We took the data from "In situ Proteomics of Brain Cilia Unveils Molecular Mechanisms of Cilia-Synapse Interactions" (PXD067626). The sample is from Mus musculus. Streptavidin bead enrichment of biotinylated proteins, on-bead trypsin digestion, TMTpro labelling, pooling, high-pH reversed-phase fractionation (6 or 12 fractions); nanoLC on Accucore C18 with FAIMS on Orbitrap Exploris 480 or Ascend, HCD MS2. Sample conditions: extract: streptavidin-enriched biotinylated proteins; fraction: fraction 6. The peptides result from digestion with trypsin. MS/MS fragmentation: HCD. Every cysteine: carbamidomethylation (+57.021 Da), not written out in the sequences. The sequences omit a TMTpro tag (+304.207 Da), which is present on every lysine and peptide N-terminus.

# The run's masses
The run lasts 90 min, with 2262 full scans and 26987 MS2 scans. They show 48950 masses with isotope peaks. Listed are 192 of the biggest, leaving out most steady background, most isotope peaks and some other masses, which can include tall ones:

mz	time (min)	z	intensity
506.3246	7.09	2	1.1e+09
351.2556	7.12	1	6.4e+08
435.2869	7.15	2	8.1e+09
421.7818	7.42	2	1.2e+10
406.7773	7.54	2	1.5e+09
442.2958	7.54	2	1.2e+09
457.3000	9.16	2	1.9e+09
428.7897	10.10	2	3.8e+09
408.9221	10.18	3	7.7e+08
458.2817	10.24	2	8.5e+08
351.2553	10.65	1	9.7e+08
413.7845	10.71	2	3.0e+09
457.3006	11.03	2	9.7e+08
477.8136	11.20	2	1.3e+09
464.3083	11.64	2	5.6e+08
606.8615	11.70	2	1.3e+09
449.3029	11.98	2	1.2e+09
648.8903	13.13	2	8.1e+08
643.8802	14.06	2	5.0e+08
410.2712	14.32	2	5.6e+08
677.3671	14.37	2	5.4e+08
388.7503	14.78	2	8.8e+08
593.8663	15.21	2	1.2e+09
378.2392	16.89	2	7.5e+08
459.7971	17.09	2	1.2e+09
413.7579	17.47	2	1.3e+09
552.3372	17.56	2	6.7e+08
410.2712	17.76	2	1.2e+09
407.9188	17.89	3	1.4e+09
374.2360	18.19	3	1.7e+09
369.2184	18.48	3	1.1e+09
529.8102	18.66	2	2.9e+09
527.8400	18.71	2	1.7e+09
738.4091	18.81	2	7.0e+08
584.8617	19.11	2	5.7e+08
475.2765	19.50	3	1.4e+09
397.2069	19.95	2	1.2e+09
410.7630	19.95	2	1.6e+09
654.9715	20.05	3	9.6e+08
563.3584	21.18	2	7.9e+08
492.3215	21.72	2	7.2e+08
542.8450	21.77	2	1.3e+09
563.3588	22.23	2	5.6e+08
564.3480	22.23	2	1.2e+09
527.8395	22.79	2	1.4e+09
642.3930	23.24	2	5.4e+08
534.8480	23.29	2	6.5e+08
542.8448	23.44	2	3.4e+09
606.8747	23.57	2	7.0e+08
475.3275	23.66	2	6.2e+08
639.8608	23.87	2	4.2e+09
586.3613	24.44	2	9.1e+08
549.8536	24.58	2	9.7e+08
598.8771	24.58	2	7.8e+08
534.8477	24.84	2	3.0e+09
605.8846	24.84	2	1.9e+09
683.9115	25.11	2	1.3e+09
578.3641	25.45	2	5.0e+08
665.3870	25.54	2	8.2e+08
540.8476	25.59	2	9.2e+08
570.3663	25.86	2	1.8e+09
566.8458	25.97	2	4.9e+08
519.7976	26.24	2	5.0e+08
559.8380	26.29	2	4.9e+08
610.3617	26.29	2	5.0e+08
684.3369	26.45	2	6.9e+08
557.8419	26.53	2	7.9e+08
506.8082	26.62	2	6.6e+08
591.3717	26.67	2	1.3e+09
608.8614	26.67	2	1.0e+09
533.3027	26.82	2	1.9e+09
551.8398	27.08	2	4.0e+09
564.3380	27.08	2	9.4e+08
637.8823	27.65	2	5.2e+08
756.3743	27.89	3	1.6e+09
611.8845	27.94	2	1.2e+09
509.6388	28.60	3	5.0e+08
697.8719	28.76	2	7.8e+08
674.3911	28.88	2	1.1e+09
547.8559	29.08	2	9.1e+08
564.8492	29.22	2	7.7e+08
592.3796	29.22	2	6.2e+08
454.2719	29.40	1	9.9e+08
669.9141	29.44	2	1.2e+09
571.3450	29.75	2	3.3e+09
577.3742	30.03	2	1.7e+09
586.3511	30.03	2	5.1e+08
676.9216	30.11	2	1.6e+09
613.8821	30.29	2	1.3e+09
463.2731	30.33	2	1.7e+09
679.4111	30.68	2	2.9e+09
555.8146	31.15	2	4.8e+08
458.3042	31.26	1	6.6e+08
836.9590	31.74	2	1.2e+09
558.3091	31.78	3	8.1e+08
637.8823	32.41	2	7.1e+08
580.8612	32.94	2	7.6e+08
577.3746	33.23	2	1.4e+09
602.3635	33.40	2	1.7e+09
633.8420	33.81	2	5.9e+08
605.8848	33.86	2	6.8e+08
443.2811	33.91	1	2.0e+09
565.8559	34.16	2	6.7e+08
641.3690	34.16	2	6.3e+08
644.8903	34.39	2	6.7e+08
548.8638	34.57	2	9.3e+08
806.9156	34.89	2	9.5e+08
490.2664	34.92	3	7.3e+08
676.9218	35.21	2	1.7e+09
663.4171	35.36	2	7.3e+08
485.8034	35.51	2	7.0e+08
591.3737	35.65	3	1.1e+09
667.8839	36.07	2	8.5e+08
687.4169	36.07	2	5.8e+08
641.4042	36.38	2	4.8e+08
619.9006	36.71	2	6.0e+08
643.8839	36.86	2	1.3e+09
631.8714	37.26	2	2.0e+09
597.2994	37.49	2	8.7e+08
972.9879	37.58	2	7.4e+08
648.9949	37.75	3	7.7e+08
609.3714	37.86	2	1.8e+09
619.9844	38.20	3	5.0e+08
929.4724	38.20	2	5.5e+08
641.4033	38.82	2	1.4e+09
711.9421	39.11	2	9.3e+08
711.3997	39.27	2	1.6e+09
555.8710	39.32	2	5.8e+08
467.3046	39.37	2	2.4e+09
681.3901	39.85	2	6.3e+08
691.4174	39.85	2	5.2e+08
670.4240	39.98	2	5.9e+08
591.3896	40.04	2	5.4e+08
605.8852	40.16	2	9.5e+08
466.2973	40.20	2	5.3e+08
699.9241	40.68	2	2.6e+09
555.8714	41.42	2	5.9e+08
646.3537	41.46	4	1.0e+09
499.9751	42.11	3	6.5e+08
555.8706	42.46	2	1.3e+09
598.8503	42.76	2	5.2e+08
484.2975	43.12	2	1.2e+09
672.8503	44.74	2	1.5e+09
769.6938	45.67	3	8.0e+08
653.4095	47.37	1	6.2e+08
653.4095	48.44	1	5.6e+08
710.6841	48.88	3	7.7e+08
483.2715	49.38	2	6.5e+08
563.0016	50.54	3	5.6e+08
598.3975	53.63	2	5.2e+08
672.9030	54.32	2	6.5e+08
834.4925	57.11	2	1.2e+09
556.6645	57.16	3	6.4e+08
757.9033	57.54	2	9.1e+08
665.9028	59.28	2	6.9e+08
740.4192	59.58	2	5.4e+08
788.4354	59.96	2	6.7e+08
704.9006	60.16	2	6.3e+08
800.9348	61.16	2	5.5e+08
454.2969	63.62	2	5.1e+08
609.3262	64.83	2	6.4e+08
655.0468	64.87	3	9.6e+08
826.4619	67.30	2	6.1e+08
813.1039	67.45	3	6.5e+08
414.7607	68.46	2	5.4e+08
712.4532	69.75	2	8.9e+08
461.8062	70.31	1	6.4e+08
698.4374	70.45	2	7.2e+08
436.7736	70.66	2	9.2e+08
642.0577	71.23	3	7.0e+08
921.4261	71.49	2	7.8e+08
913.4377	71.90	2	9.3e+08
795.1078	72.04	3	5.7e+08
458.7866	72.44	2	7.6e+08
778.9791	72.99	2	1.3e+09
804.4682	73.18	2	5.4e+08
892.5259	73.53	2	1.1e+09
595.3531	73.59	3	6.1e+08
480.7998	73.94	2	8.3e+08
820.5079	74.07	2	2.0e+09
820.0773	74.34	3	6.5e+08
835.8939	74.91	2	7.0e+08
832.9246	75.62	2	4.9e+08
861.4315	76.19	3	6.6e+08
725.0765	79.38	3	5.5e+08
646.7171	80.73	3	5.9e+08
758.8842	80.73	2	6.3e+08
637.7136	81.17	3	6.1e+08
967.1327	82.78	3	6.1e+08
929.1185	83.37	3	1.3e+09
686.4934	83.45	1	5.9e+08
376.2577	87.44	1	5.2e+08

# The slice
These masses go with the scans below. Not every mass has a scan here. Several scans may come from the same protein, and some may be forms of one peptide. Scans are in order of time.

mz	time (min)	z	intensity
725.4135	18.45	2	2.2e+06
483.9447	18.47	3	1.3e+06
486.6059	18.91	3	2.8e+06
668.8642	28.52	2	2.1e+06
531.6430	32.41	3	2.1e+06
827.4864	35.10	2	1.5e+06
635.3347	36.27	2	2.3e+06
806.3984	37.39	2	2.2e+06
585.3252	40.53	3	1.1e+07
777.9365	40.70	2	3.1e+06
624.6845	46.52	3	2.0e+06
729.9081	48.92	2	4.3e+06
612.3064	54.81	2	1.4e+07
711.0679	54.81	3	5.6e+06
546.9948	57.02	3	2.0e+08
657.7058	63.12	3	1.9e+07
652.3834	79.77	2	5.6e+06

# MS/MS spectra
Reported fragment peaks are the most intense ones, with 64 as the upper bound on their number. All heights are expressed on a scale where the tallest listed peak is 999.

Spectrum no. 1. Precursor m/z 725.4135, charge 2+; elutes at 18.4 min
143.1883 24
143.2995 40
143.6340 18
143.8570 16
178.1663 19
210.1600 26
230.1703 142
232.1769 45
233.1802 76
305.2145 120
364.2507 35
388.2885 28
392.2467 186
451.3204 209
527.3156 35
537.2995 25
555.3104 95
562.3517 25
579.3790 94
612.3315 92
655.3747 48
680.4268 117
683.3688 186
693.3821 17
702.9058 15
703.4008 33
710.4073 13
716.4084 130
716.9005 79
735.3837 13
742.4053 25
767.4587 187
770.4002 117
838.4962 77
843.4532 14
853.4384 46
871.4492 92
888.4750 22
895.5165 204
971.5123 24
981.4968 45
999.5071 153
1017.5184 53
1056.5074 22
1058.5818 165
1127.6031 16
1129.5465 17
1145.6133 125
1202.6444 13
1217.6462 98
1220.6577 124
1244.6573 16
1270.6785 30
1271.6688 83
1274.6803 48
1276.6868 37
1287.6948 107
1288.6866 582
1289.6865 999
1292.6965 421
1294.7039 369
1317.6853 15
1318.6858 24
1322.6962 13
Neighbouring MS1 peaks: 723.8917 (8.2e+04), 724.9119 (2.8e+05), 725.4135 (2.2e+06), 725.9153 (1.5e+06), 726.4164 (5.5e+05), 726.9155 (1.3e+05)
Leading candidate: SYGASTQK
Confidence: confident
Peak annotations:
ion	m/z
cleaved tag	305.2145
a1	364.2507
b1	392.2467
y1	451.3204
a2	527.3156
b2-H2O	537.2995
b2	555.3104
y2-NH3	562.3517
y2	579.3790
b3	612.3315
a4	655.3747
y3	680.4268
b4	683.3688
precursor-H2O(2+)	716.4084
precursor-NH3(2+)	716.9005
a5	742.4053
y4	767.4587
b5	770.4002
y5	838.4962
a6	843.4532
b6-H2O	853.4384
b6	871.4492
y6	895.5165
a7	971.5123
b7-H2O	981.4968
b7	999.5071
y7	1058.5818

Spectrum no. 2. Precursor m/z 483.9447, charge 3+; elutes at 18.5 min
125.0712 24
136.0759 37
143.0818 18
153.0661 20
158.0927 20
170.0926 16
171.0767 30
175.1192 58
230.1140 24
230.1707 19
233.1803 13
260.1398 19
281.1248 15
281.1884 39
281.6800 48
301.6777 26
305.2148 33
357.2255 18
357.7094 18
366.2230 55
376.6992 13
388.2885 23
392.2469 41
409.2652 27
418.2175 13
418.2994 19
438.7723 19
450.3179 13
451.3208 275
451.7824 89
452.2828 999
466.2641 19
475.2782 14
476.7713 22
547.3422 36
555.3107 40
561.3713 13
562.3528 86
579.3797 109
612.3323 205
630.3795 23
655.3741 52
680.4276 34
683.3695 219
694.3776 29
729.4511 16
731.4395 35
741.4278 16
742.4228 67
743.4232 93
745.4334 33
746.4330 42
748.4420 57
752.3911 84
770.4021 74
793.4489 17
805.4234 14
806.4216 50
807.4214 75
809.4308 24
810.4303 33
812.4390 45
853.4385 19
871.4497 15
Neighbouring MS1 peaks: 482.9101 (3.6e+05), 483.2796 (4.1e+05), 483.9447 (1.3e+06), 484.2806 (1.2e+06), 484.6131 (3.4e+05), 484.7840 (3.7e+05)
The same neutral mass as scan 1, in a different charge state and at about the same time. Shared peaks include scan 1's b2, b3, b4, b5, b6, y1, y2 and y3.
Leading candidate: SYGASTQK
Confidence: confident
Peak annotations:
ion	m/z
imm Y	136.0759
y2-NH3(2+)	281.6800
cleaved tag	305.2148
b1	392.2469
y1	451.3208
b2	555.3107
y2-H2O	561.3713
y2-NH3	562.3528
y2	579.3797
b3	612.3323
a4	655.3741
y3	680.4276
b4	683.3695
b5-H2O	752.3911
b5	770.4021
b6-H2O	853.4385
b6	871.4497

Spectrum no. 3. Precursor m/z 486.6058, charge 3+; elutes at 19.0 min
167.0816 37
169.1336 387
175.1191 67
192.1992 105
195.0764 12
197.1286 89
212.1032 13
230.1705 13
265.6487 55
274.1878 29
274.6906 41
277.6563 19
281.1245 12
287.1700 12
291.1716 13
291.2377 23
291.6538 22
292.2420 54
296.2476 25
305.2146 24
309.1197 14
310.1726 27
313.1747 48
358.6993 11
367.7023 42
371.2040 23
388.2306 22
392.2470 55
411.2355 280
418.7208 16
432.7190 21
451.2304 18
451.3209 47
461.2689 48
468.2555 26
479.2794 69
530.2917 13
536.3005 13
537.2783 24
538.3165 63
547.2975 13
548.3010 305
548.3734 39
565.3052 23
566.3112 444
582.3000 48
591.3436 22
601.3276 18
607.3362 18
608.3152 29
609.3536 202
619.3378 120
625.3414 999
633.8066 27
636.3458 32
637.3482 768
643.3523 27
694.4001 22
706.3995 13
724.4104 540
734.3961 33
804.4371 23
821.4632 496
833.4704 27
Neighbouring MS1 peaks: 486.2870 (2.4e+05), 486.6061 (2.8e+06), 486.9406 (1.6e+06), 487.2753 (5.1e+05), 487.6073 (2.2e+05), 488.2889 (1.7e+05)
Leading candidate: SSSAPVAS[-18.0106]PNVR
Confidence: probable
Peak annotations:
ion	m/z
int. S[-18.0106]P	167.0816
int. PV-CO	169.1336
y1	175.1191
int. PV	197.1286
int. PN	212.1032
y2	274.1878
y5(2+)	277.6563
int. S[-18.0106]PN	281.1245
cleaved tag	305.2146
y6(2+)	313.1747
y3-NH3	371.2040
y3	388.2306
b1	392.2470
y8(2+)	411.2355
b2-H2O	461.2689
y4-NH3	468.2555
b2	479.2794
y5-NH3	537.2783
a3	538.3165
b3-H2O	548.3010
b3	566.3112
y6-H2O	607.3362
y6-NH3	608.3152
a4	609.3536
b4-H2O	619.3378
y6	625.3414
b4	637.3482
y7-H2O	706.3995
y7	724.4104
b5	734.3961
y8-NH3	804.4371
y8	821.4632
b6	833.4704

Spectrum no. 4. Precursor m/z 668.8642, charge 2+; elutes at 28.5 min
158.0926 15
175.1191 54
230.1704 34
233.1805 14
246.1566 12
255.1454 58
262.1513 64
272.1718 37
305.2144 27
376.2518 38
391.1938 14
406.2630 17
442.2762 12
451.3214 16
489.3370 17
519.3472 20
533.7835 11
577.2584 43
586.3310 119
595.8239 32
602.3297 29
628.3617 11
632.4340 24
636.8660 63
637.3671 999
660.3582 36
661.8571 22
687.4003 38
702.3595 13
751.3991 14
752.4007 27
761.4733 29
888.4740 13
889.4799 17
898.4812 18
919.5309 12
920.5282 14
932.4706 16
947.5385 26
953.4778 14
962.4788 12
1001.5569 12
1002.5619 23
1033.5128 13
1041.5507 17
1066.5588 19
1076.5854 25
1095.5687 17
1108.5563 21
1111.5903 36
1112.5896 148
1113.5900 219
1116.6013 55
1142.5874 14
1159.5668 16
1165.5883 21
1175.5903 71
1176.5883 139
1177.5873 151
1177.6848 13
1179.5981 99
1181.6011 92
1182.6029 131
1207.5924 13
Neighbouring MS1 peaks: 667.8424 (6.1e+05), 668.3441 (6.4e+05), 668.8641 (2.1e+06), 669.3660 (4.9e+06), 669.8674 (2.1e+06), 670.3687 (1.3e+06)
Leading candidate: ALM[+15.9949]DSNLPR
Confidence: probable
Peak annotations:
ion	m/z
y1-NH3	158.0926
y1	175.1191
y2-NH3	255.1454
y2	272.1718
cleaved tag	305.2144
b1	376.2518
b2	489.3370
y5	586.3310
precursor-CH4SO(2+)	636.8660
precursor-NH3(2+)	660.3582
b4-CH4SO	687.4003
b4	751.3991
b6-CH4SO	888.4740
b7-CH4SO	1001.5569

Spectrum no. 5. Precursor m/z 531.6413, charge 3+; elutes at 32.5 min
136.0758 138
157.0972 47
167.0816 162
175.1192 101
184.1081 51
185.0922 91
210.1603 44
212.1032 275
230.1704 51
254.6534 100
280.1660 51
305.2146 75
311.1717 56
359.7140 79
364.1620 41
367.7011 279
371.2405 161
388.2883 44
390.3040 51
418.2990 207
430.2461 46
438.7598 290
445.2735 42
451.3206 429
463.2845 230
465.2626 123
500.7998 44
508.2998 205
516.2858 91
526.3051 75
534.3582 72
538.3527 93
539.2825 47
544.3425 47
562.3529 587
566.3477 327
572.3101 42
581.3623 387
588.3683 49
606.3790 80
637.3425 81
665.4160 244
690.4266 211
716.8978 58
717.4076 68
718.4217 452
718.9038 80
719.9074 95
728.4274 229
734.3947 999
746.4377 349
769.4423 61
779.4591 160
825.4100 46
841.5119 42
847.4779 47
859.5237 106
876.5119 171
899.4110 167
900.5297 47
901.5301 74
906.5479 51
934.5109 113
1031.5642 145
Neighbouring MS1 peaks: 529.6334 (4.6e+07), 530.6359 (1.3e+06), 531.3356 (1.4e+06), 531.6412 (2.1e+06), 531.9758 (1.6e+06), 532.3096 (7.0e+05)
Leading candidate: GTVPSLPEHPVR
Confidence: confident
Peak annotations:
ion	m/z
int. PS-CO	157.0972
int. PS-H2O	167.0816
y1	175.1192
int. PS	185.0922
y4(2+)	254.6534
cleaved tag	305.2146
int. PEH	364.1620
y6(2+)	367.7011
y3	371.2405
b2-H2O	445.2735
b2	463.2845
y4	508.2998
y9(2+)	516.2858
a3	534.3582
b3-H2O	544.3425
b3	562.3529
y5	637.3425
b5-H2O	728.4274
y6	734.3947
b5	746.4377
b6-H2O	841.5119
y7	847.4779
b6	859.5237
y8	934.5109
y9	1031.5642

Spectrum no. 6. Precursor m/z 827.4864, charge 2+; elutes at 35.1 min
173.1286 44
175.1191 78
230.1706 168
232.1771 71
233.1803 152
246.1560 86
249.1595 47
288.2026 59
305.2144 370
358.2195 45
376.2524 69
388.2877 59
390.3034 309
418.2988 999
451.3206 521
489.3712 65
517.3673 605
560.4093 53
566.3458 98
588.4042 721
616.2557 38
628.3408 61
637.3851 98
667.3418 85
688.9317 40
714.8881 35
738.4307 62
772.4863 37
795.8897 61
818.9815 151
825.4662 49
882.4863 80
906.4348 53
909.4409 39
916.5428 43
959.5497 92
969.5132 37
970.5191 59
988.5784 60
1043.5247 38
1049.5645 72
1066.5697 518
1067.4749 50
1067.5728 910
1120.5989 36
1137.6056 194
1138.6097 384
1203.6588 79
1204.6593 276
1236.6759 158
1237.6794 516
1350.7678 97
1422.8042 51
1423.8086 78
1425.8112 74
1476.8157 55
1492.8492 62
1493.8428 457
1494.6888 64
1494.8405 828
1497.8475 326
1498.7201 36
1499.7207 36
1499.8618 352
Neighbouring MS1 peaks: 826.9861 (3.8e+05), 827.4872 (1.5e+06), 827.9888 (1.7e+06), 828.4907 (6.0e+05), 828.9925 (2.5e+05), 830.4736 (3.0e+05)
Leading candidate: IVAPSGSTADK
Confidence: confident
Peak annotations:
ion	m/z
cleaved tag	305.2144
a1	390.3034
b1	418.2988
y1	451.3206
a2	489.3712
b2	517.3673
a3	560.4093
y2	566.3458
b3	588.4042
y3	637.3851
y4	738.4307
b5	772.4863
precursor-NH3(2+)	818.9815
y5	825.4662
y6	882.4863
b7	916.5428
y7	969.5132
y8	1066.5697
y9	1137.6056
b10	1203.6588
y10	1236.6759

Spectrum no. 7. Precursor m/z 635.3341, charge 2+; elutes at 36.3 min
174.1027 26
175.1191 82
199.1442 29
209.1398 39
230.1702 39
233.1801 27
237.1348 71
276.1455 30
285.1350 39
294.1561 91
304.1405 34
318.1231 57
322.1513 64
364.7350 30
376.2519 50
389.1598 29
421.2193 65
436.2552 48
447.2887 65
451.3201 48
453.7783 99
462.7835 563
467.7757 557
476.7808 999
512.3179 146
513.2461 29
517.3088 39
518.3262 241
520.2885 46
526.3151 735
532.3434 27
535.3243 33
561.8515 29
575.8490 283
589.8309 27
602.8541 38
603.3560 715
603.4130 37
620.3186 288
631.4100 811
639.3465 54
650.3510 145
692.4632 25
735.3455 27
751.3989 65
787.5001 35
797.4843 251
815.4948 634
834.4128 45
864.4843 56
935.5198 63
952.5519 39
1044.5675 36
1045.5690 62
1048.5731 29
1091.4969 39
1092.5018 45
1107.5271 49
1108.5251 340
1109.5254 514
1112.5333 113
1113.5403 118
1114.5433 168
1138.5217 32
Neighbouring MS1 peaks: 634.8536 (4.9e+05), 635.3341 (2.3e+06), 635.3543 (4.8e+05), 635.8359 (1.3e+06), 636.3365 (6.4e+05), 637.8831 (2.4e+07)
Leading candidate: MVDTLACR
Confidence: probable
Peak annotations:
ion	m/z
y1	175.1191
y2-NH3	318.1231
y3-NH3	389.1598
b1	436.2552
b2-H2O	517.3088
b2	535.3243
y5	620.3186
b3	650.3510
y6	735.3455
b4	751.3989
y7	834.4128
b5	864.4843
b6	935.5198

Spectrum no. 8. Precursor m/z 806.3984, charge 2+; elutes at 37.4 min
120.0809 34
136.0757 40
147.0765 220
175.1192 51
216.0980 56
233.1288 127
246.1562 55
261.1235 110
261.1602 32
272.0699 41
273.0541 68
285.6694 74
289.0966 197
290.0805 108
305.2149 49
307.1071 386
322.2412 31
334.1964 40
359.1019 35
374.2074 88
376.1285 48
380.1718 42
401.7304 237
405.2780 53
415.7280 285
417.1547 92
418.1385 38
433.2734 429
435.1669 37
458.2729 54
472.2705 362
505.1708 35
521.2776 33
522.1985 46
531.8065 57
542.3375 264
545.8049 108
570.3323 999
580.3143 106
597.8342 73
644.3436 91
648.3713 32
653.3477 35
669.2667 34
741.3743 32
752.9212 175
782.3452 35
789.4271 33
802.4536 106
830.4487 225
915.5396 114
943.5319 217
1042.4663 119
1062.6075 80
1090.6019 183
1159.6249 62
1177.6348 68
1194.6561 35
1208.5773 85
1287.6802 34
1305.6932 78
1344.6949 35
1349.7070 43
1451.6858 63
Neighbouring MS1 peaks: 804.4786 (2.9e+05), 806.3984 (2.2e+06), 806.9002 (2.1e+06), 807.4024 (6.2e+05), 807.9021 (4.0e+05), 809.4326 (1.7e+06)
Leading candidate: QHPYLFSQCQ
Confidence: confident
Peak annotations:
ion	m/z
imm F	120.0809
imm Y	136.0757
y1	147.0765
int. SQ	216.0980
int. PY-CO	233.1288
int. PY	261.1235
int. LF	261.1602
y2-H2O	289.0966
y2-NH3	290.0805
cleaved tag	305.2149
y2	307.1071
int. PYL	374.2074
int. SQC	376.1285
a1	405.2780
y3-H2O	417.1547
y3-NH3	418.1385
b1	433.2734
y3	435.1669
b5(2+)	472.2705
y4-NH3	505.1708
int. PYLF	521.2776
y4	522.1985
a2	542.3375
b6(2+)	545.8049
b2	570.3323
b7-H2O(2+)	580.3143
b8-H2O(2+)	644.3436
b8(2+)	653.3477
y5	669.2667
y6	782.3452
a4	802.4536
b4	830.4487
a5	915.5396
b5	943.5319
y8	1042.4663
a6	1062.6075
b6	1090.6019
b7-H2O	1159.6249
b7	1177.6348
b8-H2O	1287.6802
b8	1305.6932

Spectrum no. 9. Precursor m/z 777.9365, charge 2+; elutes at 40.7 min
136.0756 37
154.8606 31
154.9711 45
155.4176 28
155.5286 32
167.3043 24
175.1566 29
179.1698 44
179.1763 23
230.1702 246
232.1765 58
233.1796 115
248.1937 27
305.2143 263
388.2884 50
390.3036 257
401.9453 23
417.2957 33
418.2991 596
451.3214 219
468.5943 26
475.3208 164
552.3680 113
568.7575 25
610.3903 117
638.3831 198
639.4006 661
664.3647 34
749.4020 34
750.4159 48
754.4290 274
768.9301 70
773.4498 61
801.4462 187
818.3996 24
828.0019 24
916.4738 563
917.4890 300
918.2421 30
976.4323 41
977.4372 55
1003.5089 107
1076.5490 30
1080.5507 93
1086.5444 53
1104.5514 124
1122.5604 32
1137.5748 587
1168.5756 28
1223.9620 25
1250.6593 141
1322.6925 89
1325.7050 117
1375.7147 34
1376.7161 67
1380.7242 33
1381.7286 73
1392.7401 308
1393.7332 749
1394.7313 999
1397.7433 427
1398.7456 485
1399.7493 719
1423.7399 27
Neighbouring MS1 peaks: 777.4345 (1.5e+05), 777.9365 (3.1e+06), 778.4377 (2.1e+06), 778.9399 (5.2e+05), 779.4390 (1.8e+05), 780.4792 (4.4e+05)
Leading candidate: IGYYDSTK
Confidence: confident
Peak annotations:
ion	m/z
imm Y	136.0756
cleaved tag	305.2143
a1	390.3036
b1	418.2991
y1	451.3214
b2	475.3208
y2	552.3680
a3	610.3903
b3	638.3831
y3	639.4006
y4	754.4290
precursor-H2O(2+)	768.9301
a4	773.4498
b4	801.4462
b5	916.4738
y5	917.4890
b6	1003.5089
y6	1080.5507
b7-H2O	1086.5444
b7	1104.5514
y7	1137.5748

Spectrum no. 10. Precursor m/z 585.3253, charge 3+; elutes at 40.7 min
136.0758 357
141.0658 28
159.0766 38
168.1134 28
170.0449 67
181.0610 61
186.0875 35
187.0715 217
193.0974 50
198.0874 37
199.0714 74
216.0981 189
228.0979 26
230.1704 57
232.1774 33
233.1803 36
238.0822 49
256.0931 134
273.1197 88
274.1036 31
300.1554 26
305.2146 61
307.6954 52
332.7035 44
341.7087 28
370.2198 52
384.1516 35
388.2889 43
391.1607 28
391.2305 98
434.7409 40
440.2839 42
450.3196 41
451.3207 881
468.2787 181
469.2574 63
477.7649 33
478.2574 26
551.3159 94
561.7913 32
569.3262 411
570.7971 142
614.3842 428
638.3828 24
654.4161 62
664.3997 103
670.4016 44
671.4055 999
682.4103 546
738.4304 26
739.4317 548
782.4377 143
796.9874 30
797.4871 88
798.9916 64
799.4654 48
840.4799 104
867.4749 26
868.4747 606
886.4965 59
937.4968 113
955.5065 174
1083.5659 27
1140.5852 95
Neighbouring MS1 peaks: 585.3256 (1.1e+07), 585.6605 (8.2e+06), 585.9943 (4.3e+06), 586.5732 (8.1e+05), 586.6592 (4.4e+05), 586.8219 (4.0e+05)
Leading candidate: YTLGESQGYK
Confidence: confident
Peak annotations:
ion	m/z
imm Y	136.0758
int. GE-CO	159.0766
int. QG	186.0875
int. GE	187.0715
int. SQ-H2O	198.0874
int. SQ	216.0981
int. GES-H2O	256.0931
int. SQG	273.1197
int. GES	274.1036
int. LGE	300.1554
cleaved tag	305.2146
y2(2+)	307.6954
a1	440.2839
y1	451.3207
b1	468.2787
b2-H2O	551.3159
b2	569.3262
y2	614.3842
a3	654.4161
b3-H2O	664.3997
y3	671.4055
b3	682.4103
b4	739.4317
y4-NH3	782.4377
y4	799.4654
a5	840.4799
b5	868.4747
y5	886.4965
b6-H2O	937.4968
b6	955.5065
b7	1083.5659
b8	1140.5852

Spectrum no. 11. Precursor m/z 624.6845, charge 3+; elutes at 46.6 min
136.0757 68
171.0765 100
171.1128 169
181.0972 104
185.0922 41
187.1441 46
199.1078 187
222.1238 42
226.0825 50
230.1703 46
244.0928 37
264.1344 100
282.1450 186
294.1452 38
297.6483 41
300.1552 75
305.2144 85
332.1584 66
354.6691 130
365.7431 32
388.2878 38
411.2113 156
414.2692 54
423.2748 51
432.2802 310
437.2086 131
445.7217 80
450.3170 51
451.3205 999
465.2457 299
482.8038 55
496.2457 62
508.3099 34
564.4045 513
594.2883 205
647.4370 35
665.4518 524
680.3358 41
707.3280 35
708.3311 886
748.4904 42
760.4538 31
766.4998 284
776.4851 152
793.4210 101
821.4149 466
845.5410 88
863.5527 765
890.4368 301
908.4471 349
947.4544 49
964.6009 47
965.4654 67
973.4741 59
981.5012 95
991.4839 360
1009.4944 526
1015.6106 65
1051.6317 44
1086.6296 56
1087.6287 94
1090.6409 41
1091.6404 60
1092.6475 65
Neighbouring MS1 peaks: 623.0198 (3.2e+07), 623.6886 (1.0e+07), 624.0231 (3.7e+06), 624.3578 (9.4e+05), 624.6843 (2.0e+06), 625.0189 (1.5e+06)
Leading candidate: CENLSTPTTLK
Confidence: confident
Peak annotations:
ion	m/z
int. TP-CO	171.1128
int. TP-H2O	181.0972
int. TP	199.1078
int. EN-H2O	226.0825
int. EN	244.0928
int. TPT-H2O	282.1450
int. TPT	300.1552
cleaved tag	305.2144
y5-H2O(2+)	423.2748
y5(2+)	432.2802
y1	451.3205
b1	465.2457
y6(2+)	482.8038
y2	564.4045
b2	594.2883
y3-H2O	647.4370
y3	665.4518
a3	680.3358
b3	708.3311
y4-H2O	748.4904
y4	766.4998
a4	793.4210
b4	821.4149
y5-H2O	845.5410
y5	863.5527
b5-H2O	890.4368
b5	908.4471
y6	964.6009
a6	981.5012
b6-H2O	991.4839
b6	1009.4944
y7	1051.6317

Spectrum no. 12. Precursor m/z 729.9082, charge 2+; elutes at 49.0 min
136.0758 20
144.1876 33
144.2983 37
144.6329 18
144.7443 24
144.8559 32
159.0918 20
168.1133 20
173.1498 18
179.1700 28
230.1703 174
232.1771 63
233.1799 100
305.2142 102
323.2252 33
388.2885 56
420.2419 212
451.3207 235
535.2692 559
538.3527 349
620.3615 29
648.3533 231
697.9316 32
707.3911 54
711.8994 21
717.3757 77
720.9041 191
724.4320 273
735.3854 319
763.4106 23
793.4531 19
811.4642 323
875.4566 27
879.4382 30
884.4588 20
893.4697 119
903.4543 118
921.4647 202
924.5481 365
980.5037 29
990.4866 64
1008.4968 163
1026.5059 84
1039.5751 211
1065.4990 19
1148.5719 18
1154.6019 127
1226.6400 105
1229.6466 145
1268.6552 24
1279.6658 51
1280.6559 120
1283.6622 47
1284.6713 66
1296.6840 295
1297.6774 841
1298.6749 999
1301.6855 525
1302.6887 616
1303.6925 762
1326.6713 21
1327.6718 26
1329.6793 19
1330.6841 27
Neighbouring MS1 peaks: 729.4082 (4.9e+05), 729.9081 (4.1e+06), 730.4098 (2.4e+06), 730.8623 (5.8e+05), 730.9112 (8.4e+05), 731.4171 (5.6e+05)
Leading candidate: DDLSWSK
Confidence: confident
Peak annotations:
ion	m/z
imm W	159.0918
cleaved tag	305.2142
b1	420.2419
y1	451.3207
b2	535.2692
y2	538.3527
a3	620.3615
b3	648.3533
a4	707.3911
b4-H2O	717.3757
precursor-H2O(2+)	720.9041
y3	724.4320
b4	735.3854
y4-H2O	793.4531
y4	811.4642
a5	893.4697
b5-H2O	903.4543
b5	921.4647
y5	924.5481
a6	980.5037
b6-H2O	990.4866
b6	1008.4968
y6	1039.5751

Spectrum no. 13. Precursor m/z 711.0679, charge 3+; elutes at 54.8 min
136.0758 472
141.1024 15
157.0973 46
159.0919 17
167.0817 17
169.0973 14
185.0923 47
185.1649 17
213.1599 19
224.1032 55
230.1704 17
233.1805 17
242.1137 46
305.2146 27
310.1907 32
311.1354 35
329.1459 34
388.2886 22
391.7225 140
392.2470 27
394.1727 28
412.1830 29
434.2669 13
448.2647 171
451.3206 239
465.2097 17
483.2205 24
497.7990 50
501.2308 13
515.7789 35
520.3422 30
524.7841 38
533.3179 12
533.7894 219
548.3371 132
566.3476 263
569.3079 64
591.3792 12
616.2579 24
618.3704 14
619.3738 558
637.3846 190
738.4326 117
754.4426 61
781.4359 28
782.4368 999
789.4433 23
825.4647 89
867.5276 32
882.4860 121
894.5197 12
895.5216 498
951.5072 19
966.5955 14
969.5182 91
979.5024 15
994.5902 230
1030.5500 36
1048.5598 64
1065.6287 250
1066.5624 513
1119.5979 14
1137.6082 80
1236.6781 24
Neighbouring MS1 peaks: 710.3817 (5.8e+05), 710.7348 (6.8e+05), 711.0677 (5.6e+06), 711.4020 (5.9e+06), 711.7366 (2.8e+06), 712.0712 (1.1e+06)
Relative to scan 6, this peptide measures about 477.22 Da heavier. Shared peaks include scan 6's y3, y4, y5, y6, y7, y8, y9 and y10. Shifted by that mass: that scan's b1 to 895.5216 (b6 here), b2 to 994.5902 (b7 here), b3 to 1065.6287 (b8 here).
Leading candidate: SGVAYIVAPSGSTADK
Confidence: confident
Peak annotations:
ion	m/z
imm Y	136.0758
int. AP-CO	141.1024
int. GV	157.0973
int. PS-H2O	167.0817
int. AP	169.0973
int. PS	185.0923
int. IV-CO	185.1649
int. IV	213.1599
int. PSG-H2O	224.1032
int. PSG	242.1137
cleaved tag	305.2146
y3-H2O(2+)	310.1907
int. PSGS	329.1459
b1	392.2470
y1	451.3206
int. PSGSTA	501.2308
a3	520.3422
y8-H2O(2+)	524.7841
y8(2+)	533.7894
b3	548.3371
y2	566.3476
y9(2+)	569.3079
a4	591.3792
b4	619.3738
y3	637.3846
y4	738.4326
a5	754.4426
b5	782.4368
y5	825.4647
a6	867.5276
y6	882.4860
b6	895.5216
y7-H2O	951.5072
a7	966.5955
y7	969.5182
b7	994.5902
y8-H2O	1048.5598
b8	1065.6287
y8	1066.5624
y9-H2O	1119.5979
y9	1137.6082
y10	1236.6781

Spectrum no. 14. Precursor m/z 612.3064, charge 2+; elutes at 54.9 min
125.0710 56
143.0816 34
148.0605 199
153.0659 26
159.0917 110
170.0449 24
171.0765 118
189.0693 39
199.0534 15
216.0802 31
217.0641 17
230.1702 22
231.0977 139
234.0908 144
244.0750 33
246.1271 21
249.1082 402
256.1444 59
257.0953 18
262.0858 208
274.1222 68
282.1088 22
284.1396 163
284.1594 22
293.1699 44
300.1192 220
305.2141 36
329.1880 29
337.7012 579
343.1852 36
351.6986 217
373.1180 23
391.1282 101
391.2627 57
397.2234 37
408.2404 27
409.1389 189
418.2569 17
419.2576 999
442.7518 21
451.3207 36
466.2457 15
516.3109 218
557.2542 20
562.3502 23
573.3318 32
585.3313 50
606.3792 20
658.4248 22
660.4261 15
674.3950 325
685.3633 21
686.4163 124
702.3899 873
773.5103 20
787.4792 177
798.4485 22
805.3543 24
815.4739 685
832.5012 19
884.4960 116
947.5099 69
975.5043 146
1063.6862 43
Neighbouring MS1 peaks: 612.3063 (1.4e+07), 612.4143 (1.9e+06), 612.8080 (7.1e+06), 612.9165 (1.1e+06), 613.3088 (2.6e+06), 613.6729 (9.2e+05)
Leading candidate: NPWLCTE
Confidence: confident
Peak annotations:
ion	m/z
y1	148.0605
imm W	159.0917
y2-H2O	231.0977
int. CT-CO	234.0908
int. CT-H2O	244.0750
int. LC-CO	246.1271
y2	249.1082
int. PW-CO	256.1444
int. CT	262.0858
int. LC	274.1222
int. PW	284.1396
cleaved tag	305.2141
y3-H2O	391.1282
a1	391.2627
int. PWL	397.2234
y3	409.1389
b1	419.2576
b2	516.3109
int. PWLC	557.2542
a3	674.3950
b3-NH3	685.3633
b3	702.3899
a4	787.4792
b4-NH3	798.4485
y6	805.3543
b4	815.4739
a5	947.5099
b5	975.5043

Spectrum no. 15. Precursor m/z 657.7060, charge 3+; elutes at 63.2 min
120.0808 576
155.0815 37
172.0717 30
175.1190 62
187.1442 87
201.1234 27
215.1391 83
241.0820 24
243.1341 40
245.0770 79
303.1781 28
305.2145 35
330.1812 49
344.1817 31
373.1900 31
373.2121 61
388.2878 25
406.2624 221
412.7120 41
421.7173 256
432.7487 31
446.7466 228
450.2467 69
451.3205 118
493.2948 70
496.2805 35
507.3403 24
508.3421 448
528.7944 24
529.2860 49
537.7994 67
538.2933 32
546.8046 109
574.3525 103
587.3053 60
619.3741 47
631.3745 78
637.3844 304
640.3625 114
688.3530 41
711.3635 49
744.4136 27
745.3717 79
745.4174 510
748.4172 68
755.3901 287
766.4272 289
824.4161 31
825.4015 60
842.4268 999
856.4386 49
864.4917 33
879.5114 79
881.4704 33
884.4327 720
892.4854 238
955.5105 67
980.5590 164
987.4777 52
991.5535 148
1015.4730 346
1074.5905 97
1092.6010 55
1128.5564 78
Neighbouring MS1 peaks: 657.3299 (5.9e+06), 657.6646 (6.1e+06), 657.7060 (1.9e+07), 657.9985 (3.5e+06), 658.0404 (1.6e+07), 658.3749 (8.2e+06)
Leading candidate: TPAGNFVTLEEGK
Confidence: confident
Peak annotations:
ion	m/z
imm F	120.0808
int. GN	172.0717
int. TL-CO	187.1442
int. VT	201.1234
int. TL	215.1391
int. LE	243.1341
cleaved tag	305.2145
int. TLE	344.1817
b1	406.2624
y1	451.3205
y2	508.3421
b3	574.3525
y3-H2O	619.3741
b4	631.3745
y3	637.3844
b5	745.4174
y4-H2O	748.4172
y4	766.4272
a6	864.4917
y5	879.5114
b6	892.4854
y6	980.5590
b7	991.5535
b8-H2O	1074.5905
b8	1092.6010

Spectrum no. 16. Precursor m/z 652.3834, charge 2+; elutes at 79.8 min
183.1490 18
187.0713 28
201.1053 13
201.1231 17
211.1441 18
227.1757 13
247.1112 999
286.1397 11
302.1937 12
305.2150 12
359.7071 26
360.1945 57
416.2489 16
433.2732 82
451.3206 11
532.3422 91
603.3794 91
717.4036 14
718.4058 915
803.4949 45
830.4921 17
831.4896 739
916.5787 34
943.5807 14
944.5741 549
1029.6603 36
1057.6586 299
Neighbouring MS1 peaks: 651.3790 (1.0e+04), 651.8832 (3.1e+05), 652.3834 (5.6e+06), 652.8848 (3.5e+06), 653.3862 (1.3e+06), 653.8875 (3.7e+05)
Leading candidate: QVADIILPM
Confidence: confident
Peak annotations:
ion	m/z
int. LP-CO	183.1490
int. AD	187.0713
int. LP	211.1441
int. II	227.1757
y2	247.1112
int. VAD	286.1397
cleaved tag	305.2150
y3	360.1945
b1	433.2732
b2	532.3422
b3	603.3794
b4	718.4058
a5	803.4949
b5	831.4896
a6	916.5787
b6	944.5741
a7	1029.6603
b7	1057.6586

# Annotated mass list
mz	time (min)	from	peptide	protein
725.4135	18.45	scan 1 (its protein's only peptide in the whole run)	SYGASTQK	Trp53rka (rests on one peptide)
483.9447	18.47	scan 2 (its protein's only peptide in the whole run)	SYGASTQK	Trp53rka (rests on one peptide)
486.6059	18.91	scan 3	SSSAPVAS[-18.0106]PNVR	Pc
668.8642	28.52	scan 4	ALM[+15.9949]DSNLPR	Htt
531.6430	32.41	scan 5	GTVPSLPEHPVR	Camsap3
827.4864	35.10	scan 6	IVAPSGSTADK	Atic
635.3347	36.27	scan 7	MVDTLACR	Htt
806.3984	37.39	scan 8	QHPYLFSQCQ	Lta4h
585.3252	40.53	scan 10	YTLGESQGYK	Lta4h
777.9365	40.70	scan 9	IGYYDSTK	Gabbr1
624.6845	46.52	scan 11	CENLSTPTTLK	Htt
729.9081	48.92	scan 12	DDLSWSK	Gabbr1
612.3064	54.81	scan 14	NPWLCTE	Septin11
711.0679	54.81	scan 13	SGVAYIVAPSGSTADK	Atic
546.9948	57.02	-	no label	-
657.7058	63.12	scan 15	TPAGNFVTLEEGK	Nampt
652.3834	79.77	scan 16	QVADIILPM	Htt

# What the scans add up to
- Scans 4, 7, 11 and 16: 4 peptides of Huntingtin (Htt, P42859). These scans cover residues 136-144, 1589-1597, 1940-1950 and 1986-1993 of its 3119 residues.
- Scans 6 and 13: 2 peptides of Bifunctional purine biosynthesis protein ATIC (Atic, Q9CWJ9). These scans cover residues 554-569 of its 592 residues.
- Scans 8 and 10: 2 peptides of Leukotriene A-4 hydrolase (Lta4h, P24527). These scans cover residues 74-83 and 128-137 of its 611 residues.
- Scans 9 and 12: 2 peptides of Gamma-aminobutyric acid type B receptor subunit 1 (Gabbr1, Q9WV18). These scans cover residues 549-563 of its 960 residues.